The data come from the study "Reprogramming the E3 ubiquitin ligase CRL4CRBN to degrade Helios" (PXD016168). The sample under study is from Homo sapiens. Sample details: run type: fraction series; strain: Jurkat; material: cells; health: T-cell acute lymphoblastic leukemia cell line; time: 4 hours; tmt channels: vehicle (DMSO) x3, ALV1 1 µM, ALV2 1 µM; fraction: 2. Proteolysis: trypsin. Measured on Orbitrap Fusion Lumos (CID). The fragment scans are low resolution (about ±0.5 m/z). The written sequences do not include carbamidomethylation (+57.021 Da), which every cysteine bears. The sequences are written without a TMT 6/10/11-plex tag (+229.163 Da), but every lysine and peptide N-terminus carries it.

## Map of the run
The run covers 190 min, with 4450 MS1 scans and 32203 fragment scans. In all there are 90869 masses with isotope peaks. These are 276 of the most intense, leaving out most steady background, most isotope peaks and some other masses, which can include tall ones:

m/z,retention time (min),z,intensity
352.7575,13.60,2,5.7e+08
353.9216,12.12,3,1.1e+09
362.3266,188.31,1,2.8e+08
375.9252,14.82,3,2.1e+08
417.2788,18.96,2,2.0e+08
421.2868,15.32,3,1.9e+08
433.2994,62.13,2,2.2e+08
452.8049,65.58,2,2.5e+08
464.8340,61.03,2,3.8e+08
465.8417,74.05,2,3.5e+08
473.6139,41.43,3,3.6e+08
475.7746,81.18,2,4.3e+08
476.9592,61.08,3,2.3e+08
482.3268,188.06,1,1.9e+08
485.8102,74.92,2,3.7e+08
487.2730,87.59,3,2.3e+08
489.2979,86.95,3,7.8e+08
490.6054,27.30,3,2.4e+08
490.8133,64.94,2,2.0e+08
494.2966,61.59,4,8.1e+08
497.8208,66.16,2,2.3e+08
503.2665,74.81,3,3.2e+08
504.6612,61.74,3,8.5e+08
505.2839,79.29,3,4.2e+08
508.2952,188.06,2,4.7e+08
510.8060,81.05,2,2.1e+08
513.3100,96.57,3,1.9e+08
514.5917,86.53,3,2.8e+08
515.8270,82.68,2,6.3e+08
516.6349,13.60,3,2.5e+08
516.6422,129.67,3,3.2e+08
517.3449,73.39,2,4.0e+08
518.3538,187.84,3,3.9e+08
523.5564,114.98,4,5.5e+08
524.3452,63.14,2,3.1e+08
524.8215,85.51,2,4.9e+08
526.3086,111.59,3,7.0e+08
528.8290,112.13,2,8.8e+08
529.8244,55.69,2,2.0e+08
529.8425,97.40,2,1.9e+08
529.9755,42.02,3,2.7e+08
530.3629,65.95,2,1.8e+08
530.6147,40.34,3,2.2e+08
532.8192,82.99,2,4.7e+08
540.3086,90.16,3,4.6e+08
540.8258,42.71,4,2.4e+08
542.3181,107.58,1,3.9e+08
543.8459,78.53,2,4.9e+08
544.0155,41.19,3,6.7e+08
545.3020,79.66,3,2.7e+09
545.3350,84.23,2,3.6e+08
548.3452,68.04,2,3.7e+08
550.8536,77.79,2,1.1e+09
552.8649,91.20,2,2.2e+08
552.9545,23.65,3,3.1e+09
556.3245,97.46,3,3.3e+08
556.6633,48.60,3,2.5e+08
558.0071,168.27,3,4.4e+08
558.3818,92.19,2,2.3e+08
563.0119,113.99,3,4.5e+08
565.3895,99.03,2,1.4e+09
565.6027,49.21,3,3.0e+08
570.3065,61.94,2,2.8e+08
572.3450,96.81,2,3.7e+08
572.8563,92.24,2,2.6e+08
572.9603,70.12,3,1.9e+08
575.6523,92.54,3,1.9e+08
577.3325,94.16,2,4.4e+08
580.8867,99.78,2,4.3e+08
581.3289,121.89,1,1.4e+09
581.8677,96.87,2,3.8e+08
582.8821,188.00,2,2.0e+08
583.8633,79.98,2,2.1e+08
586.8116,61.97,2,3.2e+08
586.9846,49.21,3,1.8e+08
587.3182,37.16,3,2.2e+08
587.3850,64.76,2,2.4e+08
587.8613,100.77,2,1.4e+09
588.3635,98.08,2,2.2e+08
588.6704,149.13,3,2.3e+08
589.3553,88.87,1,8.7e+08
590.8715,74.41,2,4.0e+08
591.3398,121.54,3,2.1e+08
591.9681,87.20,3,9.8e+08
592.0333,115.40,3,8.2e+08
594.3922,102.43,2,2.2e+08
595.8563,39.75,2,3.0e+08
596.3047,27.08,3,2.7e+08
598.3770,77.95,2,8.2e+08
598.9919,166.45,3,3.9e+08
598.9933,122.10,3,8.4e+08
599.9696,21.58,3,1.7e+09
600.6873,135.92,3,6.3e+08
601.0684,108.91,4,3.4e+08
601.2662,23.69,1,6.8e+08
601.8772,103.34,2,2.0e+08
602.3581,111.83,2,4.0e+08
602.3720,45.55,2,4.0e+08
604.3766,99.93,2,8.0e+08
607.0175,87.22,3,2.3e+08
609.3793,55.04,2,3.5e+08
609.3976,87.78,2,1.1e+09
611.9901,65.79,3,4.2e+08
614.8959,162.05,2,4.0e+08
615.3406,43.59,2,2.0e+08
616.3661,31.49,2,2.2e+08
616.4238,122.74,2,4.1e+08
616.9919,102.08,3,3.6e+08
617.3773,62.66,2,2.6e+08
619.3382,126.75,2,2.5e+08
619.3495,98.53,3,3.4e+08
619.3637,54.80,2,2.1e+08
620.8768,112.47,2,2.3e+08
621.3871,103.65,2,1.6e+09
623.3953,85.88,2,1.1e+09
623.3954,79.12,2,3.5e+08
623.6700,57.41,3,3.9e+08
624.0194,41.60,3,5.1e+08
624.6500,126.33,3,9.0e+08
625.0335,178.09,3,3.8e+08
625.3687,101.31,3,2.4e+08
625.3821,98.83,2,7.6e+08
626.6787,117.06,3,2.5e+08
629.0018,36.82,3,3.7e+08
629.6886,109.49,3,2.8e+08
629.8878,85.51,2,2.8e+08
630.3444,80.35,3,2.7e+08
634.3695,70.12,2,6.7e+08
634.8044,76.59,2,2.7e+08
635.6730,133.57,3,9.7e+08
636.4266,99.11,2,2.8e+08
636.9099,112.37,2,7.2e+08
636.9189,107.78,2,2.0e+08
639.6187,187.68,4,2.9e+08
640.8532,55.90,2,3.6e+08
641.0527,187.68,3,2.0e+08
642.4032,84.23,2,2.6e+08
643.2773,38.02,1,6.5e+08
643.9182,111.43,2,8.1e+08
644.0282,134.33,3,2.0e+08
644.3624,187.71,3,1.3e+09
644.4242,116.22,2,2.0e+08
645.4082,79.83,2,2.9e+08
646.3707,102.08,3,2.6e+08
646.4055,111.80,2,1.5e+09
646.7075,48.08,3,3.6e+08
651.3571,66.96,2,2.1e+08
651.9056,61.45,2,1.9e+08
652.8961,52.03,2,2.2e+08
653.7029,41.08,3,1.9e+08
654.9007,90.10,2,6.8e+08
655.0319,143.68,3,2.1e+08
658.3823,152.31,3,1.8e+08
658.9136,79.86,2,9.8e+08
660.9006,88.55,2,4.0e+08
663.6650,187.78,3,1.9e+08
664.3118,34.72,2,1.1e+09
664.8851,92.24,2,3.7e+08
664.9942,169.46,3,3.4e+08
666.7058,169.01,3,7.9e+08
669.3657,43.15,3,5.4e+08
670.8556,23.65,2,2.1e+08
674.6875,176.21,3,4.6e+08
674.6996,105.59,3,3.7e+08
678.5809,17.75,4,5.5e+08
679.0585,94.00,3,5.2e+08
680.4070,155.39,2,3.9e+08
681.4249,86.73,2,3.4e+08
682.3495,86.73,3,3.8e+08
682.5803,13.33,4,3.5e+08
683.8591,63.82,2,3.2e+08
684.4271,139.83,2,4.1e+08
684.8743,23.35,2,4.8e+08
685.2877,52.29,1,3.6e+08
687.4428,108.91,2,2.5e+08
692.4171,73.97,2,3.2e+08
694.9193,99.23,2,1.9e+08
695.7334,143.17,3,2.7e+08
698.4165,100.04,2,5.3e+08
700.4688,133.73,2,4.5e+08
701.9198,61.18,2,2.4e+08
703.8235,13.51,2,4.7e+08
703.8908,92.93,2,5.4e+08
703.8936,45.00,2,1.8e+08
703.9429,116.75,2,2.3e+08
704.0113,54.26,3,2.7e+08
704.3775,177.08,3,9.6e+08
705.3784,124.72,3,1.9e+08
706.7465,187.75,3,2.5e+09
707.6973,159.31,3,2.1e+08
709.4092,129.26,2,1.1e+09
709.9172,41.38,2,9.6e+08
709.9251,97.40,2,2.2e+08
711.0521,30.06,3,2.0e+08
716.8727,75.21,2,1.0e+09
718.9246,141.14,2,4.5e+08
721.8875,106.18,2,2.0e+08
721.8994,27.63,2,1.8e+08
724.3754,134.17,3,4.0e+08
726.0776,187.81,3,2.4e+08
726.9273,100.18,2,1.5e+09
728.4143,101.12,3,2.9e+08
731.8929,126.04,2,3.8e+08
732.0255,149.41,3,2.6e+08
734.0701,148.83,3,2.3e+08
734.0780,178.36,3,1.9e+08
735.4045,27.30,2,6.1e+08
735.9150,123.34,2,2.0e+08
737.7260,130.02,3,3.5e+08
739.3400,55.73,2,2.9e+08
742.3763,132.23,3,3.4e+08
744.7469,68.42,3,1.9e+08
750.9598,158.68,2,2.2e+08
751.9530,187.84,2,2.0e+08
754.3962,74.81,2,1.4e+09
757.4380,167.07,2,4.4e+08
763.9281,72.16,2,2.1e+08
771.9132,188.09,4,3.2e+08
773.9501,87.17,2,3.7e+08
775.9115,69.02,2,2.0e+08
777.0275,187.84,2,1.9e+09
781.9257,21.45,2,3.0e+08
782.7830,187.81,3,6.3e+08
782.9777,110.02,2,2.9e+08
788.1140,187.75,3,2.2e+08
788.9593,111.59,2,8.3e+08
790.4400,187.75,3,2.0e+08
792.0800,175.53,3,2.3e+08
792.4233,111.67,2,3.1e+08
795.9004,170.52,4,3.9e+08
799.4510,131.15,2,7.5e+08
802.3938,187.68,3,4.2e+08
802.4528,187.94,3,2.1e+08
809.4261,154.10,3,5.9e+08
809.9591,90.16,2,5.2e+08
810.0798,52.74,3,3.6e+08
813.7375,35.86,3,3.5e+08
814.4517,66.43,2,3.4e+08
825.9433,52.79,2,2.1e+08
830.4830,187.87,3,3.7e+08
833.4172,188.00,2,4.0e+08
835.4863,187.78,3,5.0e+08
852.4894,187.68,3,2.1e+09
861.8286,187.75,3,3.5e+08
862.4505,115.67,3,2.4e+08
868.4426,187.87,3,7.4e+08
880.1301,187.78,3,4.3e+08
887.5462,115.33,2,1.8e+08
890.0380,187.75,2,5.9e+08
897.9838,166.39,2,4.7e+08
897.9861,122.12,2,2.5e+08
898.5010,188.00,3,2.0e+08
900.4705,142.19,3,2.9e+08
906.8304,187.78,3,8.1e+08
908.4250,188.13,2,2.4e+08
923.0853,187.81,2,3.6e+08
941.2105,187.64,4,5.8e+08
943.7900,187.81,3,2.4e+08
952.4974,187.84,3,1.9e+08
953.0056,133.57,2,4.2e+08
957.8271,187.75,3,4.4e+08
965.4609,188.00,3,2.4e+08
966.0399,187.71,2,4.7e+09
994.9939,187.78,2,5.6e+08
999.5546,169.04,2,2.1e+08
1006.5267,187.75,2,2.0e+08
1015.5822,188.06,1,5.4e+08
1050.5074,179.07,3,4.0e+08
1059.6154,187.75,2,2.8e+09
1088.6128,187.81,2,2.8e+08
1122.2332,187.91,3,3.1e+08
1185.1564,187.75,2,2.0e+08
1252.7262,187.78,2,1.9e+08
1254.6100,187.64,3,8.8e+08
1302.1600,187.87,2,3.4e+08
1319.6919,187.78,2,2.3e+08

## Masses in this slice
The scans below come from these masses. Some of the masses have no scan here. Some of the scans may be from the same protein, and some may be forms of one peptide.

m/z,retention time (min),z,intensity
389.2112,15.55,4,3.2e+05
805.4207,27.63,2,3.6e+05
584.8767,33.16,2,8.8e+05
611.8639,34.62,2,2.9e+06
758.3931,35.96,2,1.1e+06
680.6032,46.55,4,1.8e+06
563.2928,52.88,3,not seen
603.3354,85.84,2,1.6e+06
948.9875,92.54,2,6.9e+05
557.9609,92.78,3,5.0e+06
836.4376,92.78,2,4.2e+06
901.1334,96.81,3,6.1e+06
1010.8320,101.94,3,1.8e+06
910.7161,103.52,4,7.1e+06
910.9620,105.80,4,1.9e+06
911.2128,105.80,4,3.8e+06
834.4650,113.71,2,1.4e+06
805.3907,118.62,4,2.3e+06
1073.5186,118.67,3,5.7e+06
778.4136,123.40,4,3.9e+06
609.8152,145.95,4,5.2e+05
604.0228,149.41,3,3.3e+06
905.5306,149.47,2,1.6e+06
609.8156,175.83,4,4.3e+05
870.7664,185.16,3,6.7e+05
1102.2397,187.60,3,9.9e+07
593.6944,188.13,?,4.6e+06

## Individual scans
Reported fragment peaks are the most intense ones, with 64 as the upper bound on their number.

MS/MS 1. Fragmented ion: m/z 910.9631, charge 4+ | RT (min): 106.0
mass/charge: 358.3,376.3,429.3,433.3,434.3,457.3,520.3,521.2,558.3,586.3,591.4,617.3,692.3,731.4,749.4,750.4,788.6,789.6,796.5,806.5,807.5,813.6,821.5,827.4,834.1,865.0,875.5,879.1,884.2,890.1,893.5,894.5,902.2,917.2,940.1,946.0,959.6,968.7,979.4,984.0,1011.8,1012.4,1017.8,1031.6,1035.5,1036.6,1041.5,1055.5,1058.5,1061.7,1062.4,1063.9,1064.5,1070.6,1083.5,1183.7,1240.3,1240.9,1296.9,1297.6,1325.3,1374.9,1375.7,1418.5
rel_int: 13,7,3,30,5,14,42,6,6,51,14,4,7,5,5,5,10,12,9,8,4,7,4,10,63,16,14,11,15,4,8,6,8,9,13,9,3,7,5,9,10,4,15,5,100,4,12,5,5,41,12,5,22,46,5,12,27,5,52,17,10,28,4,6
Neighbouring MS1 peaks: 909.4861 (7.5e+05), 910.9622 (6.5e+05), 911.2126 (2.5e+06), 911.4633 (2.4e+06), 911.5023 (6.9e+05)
Peak annotations: 376.3 [y1 +K], 433.3 [y2 +G], 520.3 [y3 +S], 591.4 [y4 +A], 692.3 [y5 +T], 749.4 [y6 +G], 806.5 [y7 +G], 893.5 [y8 +S], 358.3 [b2 +AG], 834.1 [b13²⁺], 968.7 [b16²⁺ +PN[+0.9840]G], 1061.7 [b18²⁺ +GE], 1183.7 [b20²⁺ +PF], 1240.3 [b21²⁺ +L], 1296.9 [b22²⁺ +I], 1325.3 [b23²⁺ +G], 1374.9 [b24²⁺ +V], 1418.5 [b25²⁺ +S], 731.4 [y6-H2O], 788.6 [y7-H2O], 875.5 [y8-H2O], 959.6 [b16-H2O²⁺], 434.3 [y2+i], 521.2 [y3+i], 807.5 [y7+i]
Hits:
* AGDSEQTLQNHQQPN[+0.9840]GGEPFLIGVSGGTASGK - 0.85

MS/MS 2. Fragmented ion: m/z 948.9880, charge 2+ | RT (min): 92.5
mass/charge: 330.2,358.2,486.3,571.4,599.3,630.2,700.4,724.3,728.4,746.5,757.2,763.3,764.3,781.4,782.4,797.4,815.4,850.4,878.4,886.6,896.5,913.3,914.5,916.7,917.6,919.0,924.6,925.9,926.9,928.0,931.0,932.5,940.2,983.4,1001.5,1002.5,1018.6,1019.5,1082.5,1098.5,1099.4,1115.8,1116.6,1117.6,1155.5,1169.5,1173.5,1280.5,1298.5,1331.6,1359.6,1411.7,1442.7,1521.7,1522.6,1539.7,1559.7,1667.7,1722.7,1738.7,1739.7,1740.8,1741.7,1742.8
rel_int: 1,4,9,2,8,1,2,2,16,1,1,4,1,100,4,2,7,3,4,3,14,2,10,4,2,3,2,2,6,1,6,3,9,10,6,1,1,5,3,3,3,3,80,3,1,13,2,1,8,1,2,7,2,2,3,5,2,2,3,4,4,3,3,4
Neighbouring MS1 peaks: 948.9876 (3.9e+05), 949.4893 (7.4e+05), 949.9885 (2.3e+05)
Peak annotations: 724.3 [y5], 781.4 [y6 +G], 983.4 [y8 +SN[+0.9840]], 1082.5 [y9 +V], 1169.5 [y10 +S], 1298.5 [y11 +E], 1411.7 [y12 +L], 1539.7 [y13 +Q], 358.2 [b1 +Q], 486.3 [b2 +Q], 599.3 [b3 +L], 728.4 [b4 +E], 815.4 [b5 +S], 914.5 [b6 +V], 1001.5 [b7 +S], 1116.6 [b8 +N[+0.9840]], 1173.5 [b9 +G], 1559.7 [b12 +WTV], 1722.7 [b13 +Y], 763.3 [y6-H2O], 878.4 [y7-H2O], 1521.7 [y13-H2O], 1522.6 [y13-NH3], 797.4 [b5-H2O], 1098.5 [b8-H2O], 1442.7 [b11-H2O], 330.2 [a1], 571.4 [a3], 886.6 [a6], 896.5 [b6-H2O or y7], 940.2 [parent-H2O²⁺], 782.4 [y6+i], 1002.5 [b7+i], 1117.6 [b8+i]
Hits:
* QQLESVSN[+0.9840]GWTVYR - 0.99

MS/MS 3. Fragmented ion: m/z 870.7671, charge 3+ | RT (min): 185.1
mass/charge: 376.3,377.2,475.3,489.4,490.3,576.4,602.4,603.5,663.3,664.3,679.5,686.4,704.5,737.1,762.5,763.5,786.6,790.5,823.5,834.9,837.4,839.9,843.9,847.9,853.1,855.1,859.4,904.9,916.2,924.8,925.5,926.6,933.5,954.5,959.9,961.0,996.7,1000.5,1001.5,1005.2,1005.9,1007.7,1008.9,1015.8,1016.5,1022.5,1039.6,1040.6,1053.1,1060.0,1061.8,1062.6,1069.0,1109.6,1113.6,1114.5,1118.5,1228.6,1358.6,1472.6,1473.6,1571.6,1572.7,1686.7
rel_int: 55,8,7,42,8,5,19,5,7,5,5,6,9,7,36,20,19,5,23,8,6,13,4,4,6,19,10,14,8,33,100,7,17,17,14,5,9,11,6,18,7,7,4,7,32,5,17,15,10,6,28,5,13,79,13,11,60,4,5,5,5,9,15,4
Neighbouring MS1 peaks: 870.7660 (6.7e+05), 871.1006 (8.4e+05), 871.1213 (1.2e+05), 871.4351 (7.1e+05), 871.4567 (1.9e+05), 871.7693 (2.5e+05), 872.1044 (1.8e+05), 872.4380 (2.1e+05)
Peak annotations: 376.3 [y1 +K], 489.4 [y2 +L], 602.4 [y3 +I], 762.5 [y4 +C], 925.5 [y5 +Y], 1039.6 [y6 +N], 663.3 [b4], 837.4 [b6 +SS], 1000.5 [b7 +Y], 1113.6 [b8 +L], 1228.6 [b9 +D], 679.5 [b10²⁺ +E], 1472.6 [b11 +D], 737.1 [b11²⁺], 1571.6 [b12 +V], 786.6 [b12²⁺], 924.8 [b14²⁺ +NY], 1005.2 [b15²⁺ +C], 1061.8 [b16²⁺ +I], 1022.5 [y6-NH3], 377.2 [y1+i], 490.3 [y2+i], 603.5 [y3+i], 763.5 [y4+i], 926.6 [y5+i], 1001.5 [b7+i], 1114.5 [b8+i]
Hits:
* NDGFSSYLDEDVNYCILK - 0.99

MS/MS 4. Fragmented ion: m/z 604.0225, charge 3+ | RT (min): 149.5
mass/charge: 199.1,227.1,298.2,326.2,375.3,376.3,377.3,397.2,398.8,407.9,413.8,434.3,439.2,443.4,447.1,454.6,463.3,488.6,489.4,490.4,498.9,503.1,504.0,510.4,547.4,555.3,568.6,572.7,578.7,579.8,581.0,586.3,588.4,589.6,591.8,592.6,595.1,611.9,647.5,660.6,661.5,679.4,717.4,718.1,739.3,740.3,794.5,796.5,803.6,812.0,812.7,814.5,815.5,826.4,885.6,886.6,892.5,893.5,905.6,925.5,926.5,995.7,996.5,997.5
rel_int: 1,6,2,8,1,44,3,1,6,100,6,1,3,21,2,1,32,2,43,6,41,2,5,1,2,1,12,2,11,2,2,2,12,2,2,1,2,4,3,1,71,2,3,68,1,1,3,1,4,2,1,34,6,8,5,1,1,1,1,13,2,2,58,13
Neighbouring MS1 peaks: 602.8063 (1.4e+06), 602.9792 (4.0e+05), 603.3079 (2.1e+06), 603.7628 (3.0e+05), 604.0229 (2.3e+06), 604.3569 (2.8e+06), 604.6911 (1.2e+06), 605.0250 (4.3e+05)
Peak annotations: 376.3 [y1 +K], 489.4 [y2 +L], 588.4 [y3 +V], 717.4 [y4 +E], 814.5 [y5 +P], 407.9 [y5²⁺], 885.6 [y6 +A], 443.4 [y6²⁺], 679.4 [b4], 826.4 [b5 +F], 925.5 [b6 +V], 463.3 [b6²⁺], 996.5 [b7 +A], 498.9 [b7²⁺], 611.9 [b9²⁺ +PE], 661.5 [b10²⁺ +V], 718.1 [b11²⁺ +L], 377.3 [y1+i], 490.4 [y2+i], 589.6 [y3+i], 815.5 [y5+i], 886.6 [y6+i], 926.5 [b6+i], 997.5 [b7+i]
Hits:
* YTANFVAPEVLK - 0.99

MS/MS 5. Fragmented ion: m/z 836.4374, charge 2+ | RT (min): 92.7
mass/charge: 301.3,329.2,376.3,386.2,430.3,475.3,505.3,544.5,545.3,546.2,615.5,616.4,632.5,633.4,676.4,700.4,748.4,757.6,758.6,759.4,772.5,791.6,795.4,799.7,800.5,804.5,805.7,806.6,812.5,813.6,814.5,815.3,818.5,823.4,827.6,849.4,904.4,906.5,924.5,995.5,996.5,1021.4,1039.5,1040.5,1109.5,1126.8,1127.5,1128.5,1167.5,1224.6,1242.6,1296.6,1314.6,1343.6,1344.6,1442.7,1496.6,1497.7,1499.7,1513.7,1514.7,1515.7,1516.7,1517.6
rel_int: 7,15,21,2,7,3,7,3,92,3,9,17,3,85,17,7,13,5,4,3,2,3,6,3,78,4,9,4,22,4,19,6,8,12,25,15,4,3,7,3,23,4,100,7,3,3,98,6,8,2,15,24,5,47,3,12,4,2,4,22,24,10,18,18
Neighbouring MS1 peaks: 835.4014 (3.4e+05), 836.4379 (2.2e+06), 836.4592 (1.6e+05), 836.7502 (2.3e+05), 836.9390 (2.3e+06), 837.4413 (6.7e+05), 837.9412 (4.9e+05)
Peak annotations: 376.3 [y1 +K], 505.3 [y2 +E], 633.4 [y3 +Q], 748.4 [y4 +D], 849.4 [y5 +T], 996.5 [y6 +F], 1127.5 [y7 +M], 1242.6 [y8 +D], 1343.6 [y9 +T], 329.2 [b1 +V], 430.3 [b2 +T], 545.3 [b3 +D], 676.4 [b4 +M], 823.4 [b5 +F], 924.5 [b6 +T], 1039.5 [b7 +D], 1167.5 [b8 +Q], 1296.6 [b9 +E], 615.5 [y3-H2O], 616.4 [y3-NH3], 1109.5 [y7-H2O], 1224.6 [y8-H2O], 906.5 [b6-H2O], 1021.4 [b7-H2O], 301.3 [a1], 795.4 [a5], 827.6 [parent-H2O²⁺], 546.2 [b3+i], 1040.5 [b7+i], 1128.5 [y7+i], 1344.6 [y9+i]
Hits:
* VTDMFTDQEK - 0.99

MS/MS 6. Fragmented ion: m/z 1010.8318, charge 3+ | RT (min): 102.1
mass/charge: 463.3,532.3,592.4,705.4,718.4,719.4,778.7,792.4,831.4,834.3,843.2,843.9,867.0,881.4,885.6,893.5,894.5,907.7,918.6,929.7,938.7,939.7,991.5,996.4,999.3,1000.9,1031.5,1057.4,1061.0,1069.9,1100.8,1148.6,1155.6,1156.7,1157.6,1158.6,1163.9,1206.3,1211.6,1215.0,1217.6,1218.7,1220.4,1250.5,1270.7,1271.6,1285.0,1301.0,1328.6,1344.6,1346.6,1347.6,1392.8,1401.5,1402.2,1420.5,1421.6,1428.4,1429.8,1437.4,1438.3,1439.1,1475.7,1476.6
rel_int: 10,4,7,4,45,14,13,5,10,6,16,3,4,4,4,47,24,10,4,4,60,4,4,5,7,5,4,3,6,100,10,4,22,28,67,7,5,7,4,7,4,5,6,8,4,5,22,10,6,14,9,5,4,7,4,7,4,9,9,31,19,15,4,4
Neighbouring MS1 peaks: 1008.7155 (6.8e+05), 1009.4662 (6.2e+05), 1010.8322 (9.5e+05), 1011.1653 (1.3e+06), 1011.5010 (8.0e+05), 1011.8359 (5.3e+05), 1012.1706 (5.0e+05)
Peak annotations: 463.3 [y2 +SK], 592.4 [y3 +E], 705.4 [y4 +I], 792.4 [y5 +S], 893.5 [y6 +T], 1155.6 [y8 +FD], 1270.7 [y9 +D], 778.7 [y11²⁺ +RE], 843.2 [y12²⁺ +E], 907.7 [y13²⁺ +E], 1100.8 [y17²⁺], 1301.0 [y21²⁺], 1344.6 [y22²⁺ +S], 532.3 [b3 +NST], 718.4 [b5 +AD], 831.4 [b6 +I], 1031.5 [b8 +SI], 1217.6 [b10 +GE], 1346.6 [b11 +E], 1475.7 [b12 +E], 938.7 [b15²⁺ +RED], 1069.9 [b17²⁺ +FD], 1285.0 [b21²⁺], 719.4 [b5+i], 894.5 [y6+i], 1347.6 [b11+i], 1476.6 [b12+i]
Hits:
* NSTADISIGEEEREDFDTSIESK - 0.99

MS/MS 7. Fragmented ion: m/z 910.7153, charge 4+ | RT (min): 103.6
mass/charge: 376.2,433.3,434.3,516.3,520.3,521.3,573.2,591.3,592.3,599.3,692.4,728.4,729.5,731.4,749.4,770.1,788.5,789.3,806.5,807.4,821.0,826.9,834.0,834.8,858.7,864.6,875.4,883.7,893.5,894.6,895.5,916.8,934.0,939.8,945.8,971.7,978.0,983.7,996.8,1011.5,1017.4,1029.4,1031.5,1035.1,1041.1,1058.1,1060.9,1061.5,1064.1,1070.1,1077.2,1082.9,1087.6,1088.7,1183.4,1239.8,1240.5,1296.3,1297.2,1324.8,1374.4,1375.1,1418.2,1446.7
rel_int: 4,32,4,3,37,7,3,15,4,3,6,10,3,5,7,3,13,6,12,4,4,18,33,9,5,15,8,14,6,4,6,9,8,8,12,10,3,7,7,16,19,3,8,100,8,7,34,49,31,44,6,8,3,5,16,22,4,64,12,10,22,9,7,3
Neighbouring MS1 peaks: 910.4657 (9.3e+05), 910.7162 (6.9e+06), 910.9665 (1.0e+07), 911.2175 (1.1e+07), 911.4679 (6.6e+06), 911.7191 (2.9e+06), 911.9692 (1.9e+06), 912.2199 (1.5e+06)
Relative to scan 1, this peptide measures about 0.99 Da lighter. Recurring here: that scan's y1, y2, y3, y4, y5, y6, y7 and y8.
Peak annotations: 376.2 [y1 +K], 433.3 [y2 +G], 520.3 [y3 +S], 591.3 [y4 +A], 692.4 [y5 +T], 749.4 [y6 +G], 806.5 [y7 +G], 893.5 [y8 +S], 1031.5 [b8], 770.1 [b12²⁺], 834.0 [b13²⁺ +Q], 996.8 [b17²⁺], 1060.9 [b18²⁺ +E], 1183.4 [b20²⁺ +PF], 1239.8 [b21²⁺ +L], 1296.3 [b22²⁺ +I], 1324.8 [b23²⁺ +G], 1374.4 [b24²⁺ +V], 731.4 [y6-H2O], 788.5 [y7-H2O], 875.4 [y8-H2O], 434.3 [y2+i], 521.3 [y3+i], 592.3 [y4+i], 789.3 [y7-H2O+i], 807.4 [y7+i]
Hits:
* AGDSEQTLQNHQQPNGGEPFLIGVSGGTASGK - 0.99

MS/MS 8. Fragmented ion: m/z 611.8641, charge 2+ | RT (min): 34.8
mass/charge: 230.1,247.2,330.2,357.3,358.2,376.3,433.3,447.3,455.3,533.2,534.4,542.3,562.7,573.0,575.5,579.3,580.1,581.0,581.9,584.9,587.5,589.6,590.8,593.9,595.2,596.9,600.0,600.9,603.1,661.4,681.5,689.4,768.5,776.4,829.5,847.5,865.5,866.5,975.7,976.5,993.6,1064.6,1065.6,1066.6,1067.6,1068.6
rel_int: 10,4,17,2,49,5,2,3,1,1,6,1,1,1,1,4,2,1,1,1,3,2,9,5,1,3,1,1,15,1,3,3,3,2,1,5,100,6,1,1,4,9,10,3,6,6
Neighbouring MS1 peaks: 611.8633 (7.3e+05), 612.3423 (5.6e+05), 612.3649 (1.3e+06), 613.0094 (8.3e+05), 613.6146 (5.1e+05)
Peak annotations: 376.3 [y1 +K], 447.3 [y2 +A], 534.4 [y3 +S], 681.5 [y4 +F], 768.5 [y5 +S], 865.5 [y6 +P], 358.2 [b1 +Q], 689.4 [b4 +PSF], 776.4 [b5 +S], 330.2 [a1], 603.1 [parent-H2O²⁺], 866.5 [y6+i]
Hits:
* QPSFSAK - 0.99

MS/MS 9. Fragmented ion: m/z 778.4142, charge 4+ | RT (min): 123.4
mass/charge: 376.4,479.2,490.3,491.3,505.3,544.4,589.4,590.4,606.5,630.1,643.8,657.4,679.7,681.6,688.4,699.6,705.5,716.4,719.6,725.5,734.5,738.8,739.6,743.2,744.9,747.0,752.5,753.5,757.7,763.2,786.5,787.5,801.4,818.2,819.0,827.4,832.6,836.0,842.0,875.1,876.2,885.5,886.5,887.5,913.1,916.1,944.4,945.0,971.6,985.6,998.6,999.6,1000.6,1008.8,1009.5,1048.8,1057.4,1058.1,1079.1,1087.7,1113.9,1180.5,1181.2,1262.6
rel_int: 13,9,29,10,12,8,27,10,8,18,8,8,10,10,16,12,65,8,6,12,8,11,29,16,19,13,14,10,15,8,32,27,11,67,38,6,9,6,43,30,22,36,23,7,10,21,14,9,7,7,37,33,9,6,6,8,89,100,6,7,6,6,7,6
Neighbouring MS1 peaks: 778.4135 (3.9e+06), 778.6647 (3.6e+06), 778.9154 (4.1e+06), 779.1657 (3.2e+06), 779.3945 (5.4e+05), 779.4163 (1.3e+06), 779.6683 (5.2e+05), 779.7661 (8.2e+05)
Peak annotations: 376.4 [y1 +K], 490.3 [y2 +N], 589.4 [y3 +V], 752.5 [y4 +Y], 818.2 [y11²⁺], 944.4 [y13²⁺ +HD], 1008.8 [y14²⁺ +E], 1057.4 [y15²⁺ +P], 1113.9 [y16²⁺ +L], 544.4 [b3 +EQG], 657.4 [b4 +L], 786.5 [b5 +E], 885.5 [b6 +V], 998.6 [b7 +L], 681.6 [b10²⁺ +PEH], 738.8 [b11²⁺ +D], 734.5 [y4-H2O], 491.3 [y2+i], 590.4 [y3+i], 886.5 [b6+i]
Hits:
* EQGLEVLPEHDPIRDQSWYVNK - 0.99

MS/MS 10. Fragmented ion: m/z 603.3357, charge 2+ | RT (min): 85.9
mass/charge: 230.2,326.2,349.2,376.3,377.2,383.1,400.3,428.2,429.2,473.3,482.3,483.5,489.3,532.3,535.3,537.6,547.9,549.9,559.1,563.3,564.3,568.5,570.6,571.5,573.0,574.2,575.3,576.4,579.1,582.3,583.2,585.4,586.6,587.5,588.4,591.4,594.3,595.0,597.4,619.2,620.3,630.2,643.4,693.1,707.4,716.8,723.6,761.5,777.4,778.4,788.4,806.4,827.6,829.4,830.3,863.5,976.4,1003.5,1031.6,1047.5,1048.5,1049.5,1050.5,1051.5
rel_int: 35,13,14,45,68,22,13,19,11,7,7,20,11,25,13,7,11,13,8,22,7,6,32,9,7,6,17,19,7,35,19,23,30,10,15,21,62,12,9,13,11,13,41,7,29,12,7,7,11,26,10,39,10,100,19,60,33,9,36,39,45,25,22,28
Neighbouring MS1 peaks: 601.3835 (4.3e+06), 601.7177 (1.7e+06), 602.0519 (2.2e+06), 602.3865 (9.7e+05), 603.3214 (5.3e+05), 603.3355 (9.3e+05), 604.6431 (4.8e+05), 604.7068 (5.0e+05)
Peak annotations: 400.3 [y4], 643.4 [y7 +GSV], 829.4 [y8 +W], 377.2 [b1 +F], 563.3 [b2 +W], 620.3 [b3 +G], 707.4 [b4 +S], 806.4 [b5 +V], 863.5 [b6 +G], 1031.6 [b8 +PA], 326.2 [y3-NH3], 482.3 [y5-NH3], 568.5 [y6-H2O], 788.4 [b5-H2O], 349.2 [a1], 535.3 [a2], 594.3 [parent-H2O²⁺], 564.3 [b2+i], 830.3 [y8+i]
Hits:
* FWGSVGPAR - 0.99

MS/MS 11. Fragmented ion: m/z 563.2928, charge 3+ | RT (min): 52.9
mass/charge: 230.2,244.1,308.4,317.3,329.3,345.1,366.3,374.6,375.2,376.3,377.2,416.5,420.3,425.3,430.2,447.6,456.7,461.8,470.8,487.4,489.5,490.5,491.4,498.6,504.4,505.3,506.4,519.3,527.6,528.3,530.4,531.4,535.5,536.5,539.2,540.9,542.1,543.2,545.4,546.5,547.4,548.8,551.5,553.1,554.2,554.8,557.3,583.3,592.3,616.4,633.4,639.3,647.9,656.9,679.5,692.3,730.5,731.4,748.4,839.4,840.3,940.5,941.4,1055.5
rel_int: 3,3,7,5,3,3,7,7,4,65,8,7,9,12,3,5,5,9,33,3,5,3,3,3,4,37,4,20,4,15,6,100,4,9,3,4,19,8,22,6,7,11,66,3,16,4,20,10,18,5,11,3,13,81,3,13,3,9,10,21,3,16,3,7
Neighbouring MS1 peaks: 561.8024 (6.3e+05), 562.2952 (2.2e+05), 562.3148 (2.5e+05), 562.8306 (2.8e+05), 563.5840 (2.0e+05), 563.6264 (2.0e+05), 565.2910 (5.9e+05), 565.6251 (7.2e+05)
Compared with scan 5, this peptide measures about 16.00 Da heavier. The peaks in common include that scan's b1, b2, b3, y1, y2, y3 and y4. Moved by the same mass: that scan's b4 to 692.3, b5 to 839.4, b6 to 940.5, b7 to 1055.5.
Peak annotations: 376.3 [y1 +K], 505.3 [y2 +E], 633.4 [y3 +Q], 317.3 [y3²⁺], 748.4 [y4 +D], 425.3 [y5²⁺ +T], 329.3 [b1 +V], 430.2 [b2 +T], 545.4 [b3 +D], 692.3 [b4 +M[+15.9949]], 839.4 [b5 +F], 420.3 [b5²⁺], 940.5 [b6 +T], 470.8 [b6²⁺], 1055.5 [b7 +D], 528.3 [b7²⁺], 592.3 [b8²⁺ +Q], 656.9 [b9²⁺ +E], 487.4 [y2-H2O], 616.4 [y3-NH3], 730.5 [y4-H2O], 731.4 [y4-NH3], 461.8 [b6-H2O²⁺], 519.3 [b7-H2O²⁺], 583.3 [b8-H2O²⁺], 647.9 [b9-H2O²⁺], 557.3 [parent-H2O³⁺], 377.2 [y1+i], 506.4 [y2+i], 546.5 [b3+i], 840.3 [b5+i], 941.4 [b6+i]
Hits:
* VTDM[+15.9949]FTDQEK - 0.99

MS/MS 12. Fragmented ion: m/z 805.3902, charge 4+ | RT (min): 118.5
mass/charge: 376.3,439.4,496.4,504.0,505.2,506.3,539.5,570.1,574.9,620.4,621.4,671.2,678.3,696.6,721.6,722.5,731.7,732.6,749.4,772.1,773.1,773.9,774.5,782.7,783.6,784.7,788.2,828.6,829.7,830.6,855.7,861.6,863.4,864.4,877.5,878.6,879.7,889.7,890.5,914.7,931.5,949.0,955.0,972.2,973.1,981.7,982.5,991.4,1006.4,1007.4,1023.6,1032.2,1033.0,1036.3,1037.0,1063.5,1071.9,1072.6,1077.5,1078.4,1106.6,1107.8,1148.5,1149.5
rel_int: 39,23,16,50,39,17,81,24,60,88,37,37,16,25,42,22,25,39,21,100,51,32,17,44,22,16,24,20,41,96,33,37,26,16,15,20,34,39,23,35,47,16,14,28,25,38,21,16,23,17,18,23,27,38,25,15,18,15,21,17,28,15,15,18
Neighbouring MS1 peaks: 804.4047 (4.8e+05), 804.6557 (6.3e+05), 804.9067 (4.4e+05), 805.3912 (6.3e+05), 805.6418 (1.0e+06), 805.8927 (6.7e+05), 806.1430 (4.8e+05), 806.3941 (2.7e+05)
Peak annotations: 376.3 [y1 +K], 620.4 [y3 +DE], 749.4 [y4 +E], 863.4 [y5 +N], 991.4 [y6 +Q], 496.4 [y6²⁺], 570.1 [y7²⁺ +F], 721.6 [y10²⁺ +TTT], 772.1 [y11²⁺ +T], 828.6 [y12²⁺ +L], 914.7 [y14²⁺ +AT], 972.2 [y15²⁺ +D], 1036.3 [y16²⁺ +Q], 1071.9 [y17²⁺ +A], 678.3 [b4], 877.5 [b6 +QA], 1006.4 [b7 +E], 1077.5 [b8 +A], 1148.5 [b9 +A], 782.7 [b13²⁺], 889.7 [b15²⁺ +LT], 981.7 [b17-H2O²⁺], 1032.2 [b18-H2O²⁺], 621.4 [y3+i], 864.4 [y5+i], 1007.4 [b7+i], 1078.4 [b8+i]
Hits:
* EFGDQAEAAQDATLTTTTFQNEDEK - 0.99

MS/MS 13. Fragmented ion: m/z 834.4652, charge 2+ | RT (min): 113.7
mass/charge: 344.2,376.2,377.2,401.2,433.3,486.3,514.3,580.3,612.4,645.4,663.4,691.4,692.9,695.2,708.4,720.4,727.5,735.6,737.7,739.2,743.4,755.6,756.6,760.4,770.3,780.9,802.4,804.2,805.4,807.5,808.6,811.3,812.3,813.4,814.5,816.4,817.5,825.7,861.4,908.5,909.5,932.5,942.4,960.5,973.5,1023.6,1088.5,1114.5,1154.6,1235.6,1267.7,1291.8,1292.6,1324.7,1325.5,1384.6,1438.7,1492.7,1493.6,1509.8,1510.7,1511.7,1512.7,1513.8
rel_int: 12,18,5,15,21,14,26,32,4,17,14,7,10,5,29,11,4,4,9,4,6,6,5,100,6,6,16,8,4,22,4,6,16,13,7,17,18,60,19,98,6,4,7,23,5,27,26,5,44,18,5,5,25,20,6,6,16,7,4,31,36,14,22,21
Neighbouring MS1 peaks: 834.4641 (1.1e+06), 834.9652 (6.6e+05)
Peak annotations: 376.2 [y1 +K], 433.3 [y2 +G], 580.3 [y3 +F], 708.4 [y4 +Q], 807.5 [y5 +V], 908.5 [y6 +T], 1023.6 [y7 +D], 1154.6 [y8 +M], 1267.7 [y9 +I], 1324.7 [y10 +G], 344.2 [b1 +N], 401.2 [b2 +G], 514.3 [b3 +I], 645.4 [b4 +M], 760.4 [b5 +D], 861.4 [b6 +T], 960.5 [b7 +V], 1088.5 [b8 +Q], 1235.6 [b9 +F], 1292.6 [b10 +G], 691.4 [y4-NH3], 743.4 [b5-NH3], 942.4 [b7-H2O], 486.3 [a3], 932.5 [a7], 825.7 [parent-H2O²⁺], 377.2 [y1+i], 808.6 [y5+i], 909.5 [y6+i], 1325.5 [y10+i]
Hits:
* NGIMDTVQFGK - 0.99

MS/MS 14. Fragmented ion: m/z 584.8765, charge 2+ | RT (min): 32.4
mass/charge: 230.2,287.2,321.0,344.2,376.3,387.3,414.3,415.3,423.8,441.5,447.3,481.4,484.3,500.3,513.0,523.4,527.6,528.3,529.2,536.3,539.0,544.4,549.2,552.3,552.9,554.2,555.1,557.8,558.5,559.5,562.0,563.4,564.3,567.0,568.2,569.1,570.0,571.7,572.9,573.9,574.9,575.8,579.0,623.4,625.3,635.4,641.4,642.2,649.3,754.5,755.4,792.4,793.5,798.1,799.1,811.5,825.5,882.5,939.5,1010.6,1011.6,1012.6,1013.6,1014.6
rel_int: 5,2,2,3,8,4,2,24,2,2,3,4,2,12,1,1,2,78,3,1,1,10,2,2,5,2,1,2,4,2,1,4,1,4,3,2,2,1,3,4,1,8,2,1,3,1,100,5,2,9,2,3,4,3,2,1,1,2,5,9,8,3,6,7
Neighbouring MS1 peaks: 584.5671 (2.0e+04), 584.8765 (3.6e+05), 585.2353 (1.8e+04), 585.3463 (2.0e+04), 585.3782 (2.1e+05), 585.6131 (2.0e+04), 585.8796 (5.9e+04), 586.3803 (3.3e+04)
Peak annotations: 376.3 [y1 +K], 447.3 [y2 +A], 544.4 [y3 +P], 641.4 [y4 +P], 754.5 [y5 +L], 882.5 [y7 +GA], 344.2 [b2 +GG], 415.3 [b3 +A], 528.3 [b4 +L], 625.3 [b5 +P], 793.5 [b7 +PA], 387.3 [a3], 500.3 [a4], 575.8 [parent-H2O²⁺], 529.2 [b4+i], 642.2 [y4+i], 755.4 [y5+i]
Hits:
* GGALPPAK - 0.99

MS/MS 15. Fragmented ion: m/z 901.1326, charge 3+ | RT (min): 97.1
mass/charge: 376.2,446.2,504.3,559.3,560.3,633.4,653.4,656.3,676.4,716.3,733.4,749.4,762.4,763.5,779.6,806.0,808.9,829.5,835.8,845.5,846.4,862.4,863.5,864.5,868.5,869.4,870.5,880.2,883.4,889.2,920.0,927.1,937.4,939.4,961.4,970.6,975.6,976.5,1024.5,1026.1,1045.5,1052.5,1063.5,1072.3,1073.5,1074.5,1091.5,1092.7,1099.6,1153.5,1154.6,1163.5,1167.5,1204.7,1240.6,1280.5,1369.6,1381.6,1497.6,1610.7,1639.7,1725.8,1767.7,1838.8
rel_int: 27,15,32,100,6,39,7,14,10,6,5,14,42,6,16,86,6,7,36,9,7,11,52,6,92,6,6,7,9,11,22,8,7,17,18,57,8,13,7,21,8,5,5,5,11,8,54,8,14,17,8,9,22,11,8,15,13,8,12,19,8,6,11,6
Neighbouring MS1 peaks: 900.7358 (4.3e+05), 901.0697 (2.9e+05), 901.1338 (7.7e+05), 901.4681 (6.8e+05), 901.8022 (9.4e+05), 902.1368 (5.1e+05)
Peak annotations: 376.2 [y1 +K], 504.3 [y2 +Q], 633.4 [y3 +E], 762.4 [y4 +E], 863.5 [y5 +T], 976.5 [y6 +L], 1091.5 [y7 +D], 1204.7 [y8 +I], 883.4 [y13²⁺], 1072.3 [y17²⁺], 446.2 [b2 +TD], 559.3 [b3 +L], 656.3 [b4 +P], 937.4 [b7 +PPS], 1024.5 [b8 +S], 1153.5 [b9 +E], 1240.6 [b10 +S], 1369.6 [b11 +E], 1497.6 [b12 +Q], 749.4 [b12²⁺], 1610.7 [b13 +I], 806.0 [b13²⁺], 1725.8 [b14 +D], 1838.8 [b15 +L], 920.0 [b15²⁺], 970.6 [b16²⁺ +T], 1099.6 [b18²⁺ +EE], 1163.5 [b19²⁺ +Q], 845.5 [y5-H2O], 1073.5 [y7-H2O], 676.4 [b11-H2O²⁺], 961.4 [b16-H2O²⁺], 1026.1 [b17-H2O²⁺], 560.3 [b3+i], 763.5 [y4+i], 864.5 [y5+i], 1092.7 [y7+i], 1154.6 [b9+i]
Hits:
* TDLPPPSSESEQIDLTEEQK - 0.99

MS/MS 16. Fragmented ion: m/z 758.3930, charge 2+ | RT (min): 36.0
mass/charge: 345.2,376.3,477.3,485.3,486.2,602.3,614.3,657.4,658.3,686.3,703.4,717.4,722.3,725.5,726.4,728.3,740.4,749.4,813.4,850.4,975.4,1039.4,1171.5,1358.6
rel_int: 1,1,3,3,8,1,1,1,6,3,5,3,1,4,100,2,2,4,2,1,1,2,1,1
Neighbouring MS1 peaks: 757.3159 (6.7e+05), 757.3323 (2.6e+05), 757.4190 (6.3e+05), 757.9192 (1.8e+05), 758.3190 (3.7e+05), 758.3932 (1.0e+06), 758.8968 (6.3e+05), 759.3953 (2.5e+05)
Peak annotations: 376.3 [y1 +K], 477.3 [y2 +T], 703.4 [y4 +PE], 345.2 [b1 +D], 813.4 [b5], 1039.4 [b7 +PE], 686.3 [y4-NH3], 749.4 [parent-H2O²⁺]
Hits:
* DM[+15.9949]SSFPETK - 0.90

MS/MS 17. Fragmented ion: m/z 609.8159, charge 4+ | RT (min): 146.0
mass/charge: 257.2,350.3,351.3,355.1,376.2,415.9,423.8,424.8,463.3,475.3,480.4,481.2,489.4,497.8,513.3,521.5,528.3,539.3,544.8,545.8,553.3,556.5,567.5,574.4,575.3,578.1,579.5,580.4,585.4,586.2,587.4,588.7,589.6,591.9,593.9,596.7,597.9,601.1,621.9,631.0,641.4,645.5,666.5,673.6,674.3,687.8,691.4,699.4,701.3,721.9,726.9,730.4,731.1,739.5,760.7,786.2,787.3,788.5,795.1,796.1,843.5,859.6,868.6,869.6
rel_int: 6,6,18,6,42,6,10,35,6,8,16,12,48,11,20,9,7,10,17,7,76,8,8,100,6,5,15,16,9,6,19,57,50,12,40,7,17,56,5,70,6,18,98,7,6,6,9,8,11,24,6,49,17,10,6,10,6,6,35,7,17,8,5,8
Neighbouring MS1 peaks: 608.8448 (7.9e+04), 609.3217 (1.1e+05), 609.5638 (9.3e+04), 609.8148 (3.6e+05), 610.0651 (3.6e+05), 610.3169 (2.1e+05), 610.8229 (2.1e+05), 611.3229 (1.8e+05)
Peak annotations: 376.2 [y1 +K], 513.3 [y2 +H], 257.2 [y2²⁺], 699.4 [y3 +W], 350.3 [y3²⁺], 423.8 [y4²⁺ +F], 574.4 [y7²⁺ +GML], 631.0 [y8²⁺ +L], 666.5 [y9²⁺ +A], 730.4 [y10²⁺ +Q], 795.1 [y11²⁺ +E], 868.6 [y12²⁺ +M[+15.9949]], 587.4 [b3 +HGY], 701.3 [b4 +N], 351.3 [b4²⁺], 424.8 [b5²⁺ +M[+15.9949]], 489.4 [b6²⁺ +E], 553.3 [b7²⁺ +Q], 588.7 [b8²⁺ +A], 645.5 [b9²⁺ +L], 739.5 [b11²⁺ +GM], 869.6 [b13²⁺ +LF], 480.4 [y5²⁺ or b6-H2O²⁺]
Hits:
* HGYNM[+15.9949]EQALGMLFWHK - 0.99

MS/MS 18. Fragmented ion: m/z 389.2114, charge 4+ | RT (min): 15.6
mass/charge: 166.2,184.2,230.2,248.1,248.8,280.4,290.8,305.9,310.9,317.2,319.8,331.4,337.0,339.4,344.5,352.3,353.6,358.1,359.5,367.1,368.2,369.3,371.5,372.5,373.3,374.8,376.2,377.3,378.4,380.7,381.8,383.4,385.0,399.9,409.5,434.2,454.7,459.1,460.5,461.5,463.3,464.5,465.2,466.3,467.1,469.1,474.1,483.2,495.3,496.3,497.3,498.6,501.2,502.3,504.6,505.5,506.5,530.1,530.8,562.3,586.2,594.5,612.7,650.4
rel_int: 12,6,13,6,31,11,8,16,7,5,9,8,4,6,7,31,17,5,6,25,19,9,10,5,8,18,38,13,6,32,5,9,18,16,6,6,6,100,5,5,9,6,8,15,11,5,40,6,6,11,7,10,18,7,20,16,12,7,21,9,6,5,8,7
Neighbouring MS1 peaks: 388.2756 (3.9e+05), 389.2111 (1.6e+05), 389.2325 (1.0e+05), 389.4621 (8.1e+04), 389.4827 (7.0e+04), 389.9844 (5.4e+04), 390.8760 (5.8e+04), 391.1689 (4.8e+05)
Peak annotations: 331.4 [y2 +RR], 166.2 [y2²⁺], 280.4 [y4²⁺ +LD], 474.1 [y7²⁺ +EEE], 594.5 [y9²⁺ +QI], 367.1 [b1 +H], 495.3 [b2 +Q], 498.6 [b6²⁺], 385.0 [parent-H2O⁴⁺]
Hits:
* HQIEEELDRR - 0.65

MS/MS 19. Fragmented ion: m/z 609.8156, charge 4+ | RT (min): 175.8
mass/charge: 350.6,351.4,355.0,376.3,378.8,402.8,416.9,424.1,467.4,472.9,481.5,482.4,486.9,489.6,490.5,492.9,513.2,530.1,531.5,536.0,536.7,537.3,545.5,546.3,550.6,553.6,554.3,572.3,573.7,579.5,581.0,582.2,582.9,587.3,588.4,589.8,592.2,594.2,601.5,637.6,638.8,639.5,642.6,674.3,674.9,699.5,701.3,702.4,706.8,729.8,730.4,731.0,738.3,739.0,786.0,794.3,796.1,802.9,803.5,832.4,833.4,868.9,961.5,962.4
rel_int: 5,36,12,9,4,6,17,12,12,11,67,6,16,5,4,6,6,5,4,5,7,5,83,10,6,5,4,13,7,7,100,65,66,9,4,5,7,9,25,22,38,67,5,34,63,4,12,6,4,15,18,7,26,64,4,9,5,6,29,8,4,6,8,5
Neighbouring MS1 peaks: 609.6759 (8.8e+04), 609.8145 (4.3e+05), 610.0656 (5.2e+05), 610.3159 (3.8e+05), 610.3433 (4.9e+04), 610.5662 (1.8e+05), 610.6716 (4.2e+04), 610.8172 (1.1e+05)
The same precursor as scan 17, but 30 min later. A modification may sit on another residue here, which would move the fragments between the two sites. Recurring here: scan 17's b3, b4, b4²⁺, y1, y2 and y3.
Peak annotations: 376.3 [y1 +K], 513.2 [y2 +H], 699.5 [y3 +W], 638.8 [y8²⁺], 674.3 [y9²⁺ +A], 738.3 [y10²⁺ +Q], 587.3 [b3 +HGY], 701.3 [b4 +N], 351.4 [b4²⁺], 832.4 [b5 +M], 416.9 [b5²⁺], 961.5 [b6 +E], 481.5 [b6²⁺], 545.5 [b7²⁺ +Q], 581.0 [b8²⁺ +A], 637.6 [b9²⁺ +L], 796.1 [b12²⁺ +GM[+15.9949]L], 424.1 [b2 or y4²⁺], 588.4 [b3+i], 702.4 [b4+i], 833.4 [b5+i]
Hits:
* HGYNMEQALGM[+15.9949]LFWHK - 0.99

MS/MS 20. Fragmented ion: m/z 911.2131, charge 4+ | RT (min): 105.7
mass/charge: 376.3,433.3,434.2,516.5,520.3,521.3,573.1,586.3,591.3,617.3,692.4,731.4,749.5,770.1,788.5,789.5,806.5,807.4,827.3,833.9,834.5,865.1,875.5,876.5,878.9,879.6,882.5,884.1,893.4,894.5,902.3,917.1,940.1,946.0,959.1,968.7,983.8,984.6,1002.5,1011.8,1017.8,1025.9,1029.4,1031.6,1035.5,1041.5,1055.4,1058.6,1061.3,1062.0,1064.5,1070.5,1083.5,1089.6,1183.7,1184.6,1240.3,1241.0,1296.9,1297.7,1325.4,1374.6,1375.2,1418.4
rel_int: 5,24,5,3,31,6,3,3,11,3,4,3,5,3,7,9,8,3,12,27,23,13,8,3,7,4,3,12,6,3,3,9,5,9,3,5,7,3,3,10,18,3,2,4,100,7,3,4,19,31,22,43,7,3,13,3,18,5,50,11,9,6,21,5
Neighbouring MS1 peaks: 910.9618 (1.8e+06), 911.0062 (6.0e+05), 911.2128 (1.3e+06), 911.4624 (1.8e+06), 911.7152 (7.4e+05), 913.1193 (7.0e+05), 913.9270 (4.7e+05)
Peak annotations: 376.3 [y1 +K], 433.3 [y2 +G], 520.3 [y3 +S], 591.3 [y4 +A], 692.4 [y5 +T], 749.5 [y6 +G], 806.5 [y7 +G], 893.4 [y8 +S], 833.9 [b13²⁺], 968.7 [b16²⁺ +PN[+0.9840]G], 1061.3 [b18²⁺ +GE], 1183.7 [b20²⁺ +PF], 1240.3 [b21²⁺ +L], 1296.9 [b22²⁺ +I], 1325.4 [b23²⁺ +G], 1374.6 [b24²⁺ +V], 1418.4 [b25²⁺ +S], 731.4 [y6-H2O], 788.5 [y7-H2O], 875.5 [y8-H2O], 789.5 [y7-NH3 or a6], 434.2 [y2+i], 521.3 [y3+i], 807.4 [y7+i], 894.5 [y8+i]
Hits:
* AGDSEQTLQNHQQPN[+0.9840]GGEPFLIGVSGGTASGK isolated at M+1 - 0.85

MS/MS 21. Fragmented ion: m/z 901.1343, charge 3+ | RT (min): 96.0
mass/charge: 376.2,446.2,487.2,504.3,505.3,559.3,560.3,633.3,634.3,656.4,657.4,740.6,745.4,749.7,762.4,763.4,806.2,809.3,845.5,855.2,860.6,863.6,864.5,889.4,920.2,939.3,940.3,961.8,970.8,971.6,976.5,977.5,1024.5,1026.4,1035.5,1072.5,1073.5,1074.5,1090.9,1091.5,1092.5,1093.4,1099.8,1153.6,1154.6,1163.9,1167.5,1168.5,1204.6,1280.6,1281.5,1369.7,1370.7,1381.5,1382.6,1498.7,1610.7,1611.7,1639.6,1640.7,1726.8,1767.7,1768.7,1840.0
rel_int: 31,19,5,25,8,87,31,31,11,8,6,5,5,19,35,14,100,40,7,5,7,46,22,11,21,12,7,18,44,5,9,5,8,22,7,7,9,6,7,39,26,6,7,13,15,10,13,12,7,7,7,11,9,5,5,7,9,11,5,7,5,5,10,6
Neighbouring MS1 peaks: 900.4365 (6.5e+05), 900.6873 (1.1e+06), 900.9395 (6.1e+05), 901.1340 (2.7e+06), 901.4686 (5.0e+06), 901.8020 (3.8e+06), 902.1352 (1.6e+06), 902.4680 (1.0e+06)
Same precursor as scan 15. The peaks in common include that scan's b19²⁺, y1, y2, y3, y4, y6, y7 and y8.
Peak annotations: 376.2 [y1 +K], 504.3 [y2 +Q], 633.3 [y3 +E], 762.4 [y4 +E], 976.5 [y6 +LT], 1091.5 [y7 +D], 1204.6 [y8 +I], 446.2 [b2 +TD], 559.3 [b3 +L], 656.4 [b4 +P], 1024.5 [b8], 1153.6 [b9 +E], 1369.7 [b11 +SE], 749.7 [b12²⁺ +Q], 1610.7 [b13 +I], 806.2 [b13²⁺], 920.2 [b15²⁺ +DL], 970.8 [b16²⁺ +T], 1163.9 [b19²⁺ +EEQ], 487.2 [y2-NH3], 745.4 [y4-NH3], 845.5 [y5-H2O], 1073.5 [y7-H2O], 740.6 [b12-H2O²⁺], 1154.6 [b19-H2O²⁺], 863.6 [b14²⁺ or y5], 505.3 [y2+i], 560.3 [b3+i], 634.3 [y3+i], 763.4 [y4+i], 977.5 [y6+i], 1074.5 [y7-H2O+i], 1092.5 [y7+i], 1370.7 [b11+i], 1611.7 [b13+i]
Hits:
* TDLPPPSSESEQIDLTEEQK - 0.99

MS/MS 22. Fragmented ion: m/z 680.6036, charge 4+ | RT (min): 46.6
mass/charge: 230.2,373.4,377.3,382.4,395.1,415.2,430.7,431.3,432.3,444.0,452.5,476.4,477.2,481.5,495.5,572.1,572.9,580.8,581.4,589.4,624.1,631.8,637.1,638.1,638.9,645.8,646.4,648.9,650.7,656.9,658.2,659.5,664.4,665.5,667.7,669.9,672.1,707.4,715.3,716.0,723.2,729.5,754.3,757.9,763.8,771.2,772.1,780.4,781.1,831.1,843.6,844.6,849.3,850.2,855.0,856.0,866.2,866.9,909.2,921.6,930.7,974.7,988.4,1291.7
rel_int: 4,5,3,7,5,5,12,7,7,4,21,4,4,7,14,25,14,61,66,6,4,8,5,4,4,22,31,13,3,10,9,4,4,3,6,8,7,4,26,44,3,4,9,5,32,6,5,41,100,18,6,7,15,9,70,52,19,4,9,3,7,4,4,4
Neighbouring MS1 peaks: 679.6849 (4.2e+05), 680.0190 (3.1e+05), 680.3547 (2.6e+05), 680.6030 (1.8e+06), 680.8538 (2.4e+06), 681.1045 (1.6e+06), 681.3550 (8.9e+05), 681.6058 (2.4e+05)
Peak annotations: 432.3 [y3 +PCR], 452.5 [y5²⁺ +NK], 580.8 [y7²⁺ +QE], 715.3 [y10²⁺ +PGD], 866.2 [y13²⁺ +ATE], 930.7 [y14²⁺ +E], 377.3 [b1 +F], 476.4 [b2 +V], 589.4 [b3 +L], 373.4 [b4²⁺ +R], 430.7 [b5²⁺ +D], 495.5 [b6²⁺ +E], 581.4 [b8²⁺ +AT], 645.8 [b9²⁺ +E], 844.6 [b13²⁺], 909.2 [b14²⁺ +E], 763.8 [b16³⁺ +NK], 849.3 [b18³⁺ +PC], 415.2 [y3-NH3], 658.2 [y9-H2O²⁺ or y9-NH3²⁺], 780.4 [b12²⁺ or y11²⁺]
Hits:
* FVLRDEATEPGDQENKPCR - 0.99

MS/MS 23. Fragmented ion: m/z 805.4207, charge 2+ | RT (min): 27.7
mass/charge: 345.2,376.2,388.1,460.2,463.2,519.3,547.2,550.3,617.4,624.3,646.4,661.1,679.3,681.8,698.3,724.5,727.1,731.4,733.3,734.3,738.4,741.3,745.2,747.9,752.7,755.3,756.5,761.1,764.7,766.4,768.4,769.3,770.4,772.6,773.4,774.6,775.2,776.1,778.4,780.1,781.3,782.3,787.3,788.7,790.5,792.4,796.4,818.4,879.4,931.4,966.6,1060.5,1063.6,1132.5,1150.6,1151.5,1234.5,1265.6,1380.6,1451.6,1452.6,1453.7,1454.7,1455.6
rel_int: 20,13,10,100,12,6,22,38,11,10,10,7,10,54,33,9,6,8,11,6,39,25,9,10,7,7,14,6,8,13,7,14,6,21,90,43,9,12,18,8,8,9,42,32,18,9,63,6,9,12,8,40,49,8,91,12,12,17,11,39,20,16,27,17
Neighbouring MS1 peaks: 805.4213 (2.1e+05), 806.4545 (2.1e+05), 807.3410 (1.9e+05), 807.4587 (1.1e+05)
Peak annotations: 376.2 [y1 +K], 463.2 [y2 +S], 550.3 [y3 +S], 679.3 [y4 +E], 792.4 [y5 +L], 879.4 [y6 +S], 966.6 [y7 +S], 1063.6 [y8 +P], 1150.6 [y9 +S], 1265.6 [y10 +D], 345.2 [b1 +D], 460.2 [b2 +D], 547.2 [b3 +S], 731.4 [b5 +PS], 818.4 [b6 +S], 931.4 [b7 +L], 1060.5 [b8 +E], 1234.5 [b10 +SS], 1132.5 [y9-H2O], 624.3 [y10-H2O²⁺], 519.3 [a3], 796.4 [parent-H2O²⁺], 1151.5 [y9+i]
Hits:
* DDSPSSLESSK - 0.99

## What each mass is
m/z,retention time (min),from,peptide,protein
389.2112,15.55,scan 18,HQIEEELDRR (uncertain),"HTT, if the peptide is right"
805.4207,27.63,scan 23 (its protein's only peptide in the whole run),DDSPSSLESSK,ARHGAP31 (rests on one peptide)
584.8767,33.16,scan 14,GGALPPAK,TCOF1
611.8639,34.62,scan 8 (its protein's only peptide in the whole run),QPSFSAK,PTTG1 (or a close relative) (rests on one peptide)
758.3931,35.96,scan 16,DM[+15.9949]SSFPETK,PLCG1
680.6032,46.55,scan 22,FVLRDEATEPGDQENKPCR,HTT
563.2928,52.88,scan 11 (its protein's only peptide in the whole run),VTDM[+15.9949]FTDQEK,CCDC90B (rests on one peptide)
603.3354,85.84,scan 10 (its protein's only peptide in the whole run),FWGSVGPAR,GHDC (rests on one peptide)
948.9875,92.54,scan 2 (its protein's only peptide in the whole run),QQLESVSN[+0.9840]GWTVYR,INTS7 (rests on one peptide)
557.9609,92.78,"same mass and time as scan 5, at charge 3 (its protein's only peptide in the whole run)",VTDMFTDQEK,CCDC90B (rests on one peptide)
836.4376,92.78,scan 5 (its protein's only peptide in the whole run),VTDMFTDQEK,CCDC90B (rests on one peptide)
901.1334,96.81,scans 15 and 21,TDLPPPSSESEQIDLTEEQK,BLM
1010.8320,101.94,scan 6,NSTADISIGEEEREDFDTSIESK,BAZ1A
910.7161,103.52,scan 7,AGDSEQTLQNHQQPNGGEPFLIGVSGGTASGK,UCK2
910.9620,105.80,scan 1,AGDSEQTLQNHQQPN[+0.9840]GGEPFLIGVSGGTASGK,UCK2
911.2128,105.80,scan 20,AGDSEQTLQNHQQPN[+0.9840]GGEPFLIGVSGGTASGK isolated at M+1,UCK2
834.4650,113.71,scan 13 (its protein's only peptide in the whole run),NGIMDTVQFGK,APOOL (rests on one peptide)
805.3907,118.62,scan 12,EFGDQAEAAQDATLTTTTFQNEDEK,NCAPG
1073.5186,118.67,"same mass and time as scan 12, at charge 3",EFGDQAEAAQDATLTTTTFQNEDEK,NCAPG
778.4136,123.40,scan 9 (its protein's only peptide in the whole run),EQGLEVLPEHDPIRDQSWYVNK,JMJD1C (rests on one peptide)
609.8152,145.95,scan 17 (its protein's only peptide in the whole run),HGYNM[+15.9949]EQALGMLFWHK,RCOR1 (rests on one peptide)
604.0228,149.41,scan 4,YTANFVAPEVLK,RPS6KA1 (or a close relative)
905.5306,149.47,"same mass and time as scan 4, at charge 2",YTANFVAPEVLK,RPS6KA1 (or a close relative)
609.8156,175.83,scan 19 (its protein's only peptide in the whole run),HGYNMEQALGM[+15.9949]LFWHK,RCOR1 (rests on one peptide)
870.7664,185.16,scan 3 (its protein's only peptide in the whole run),NDGFSSYLDEDVNYCILK,GPR107 (rests on one peptide)
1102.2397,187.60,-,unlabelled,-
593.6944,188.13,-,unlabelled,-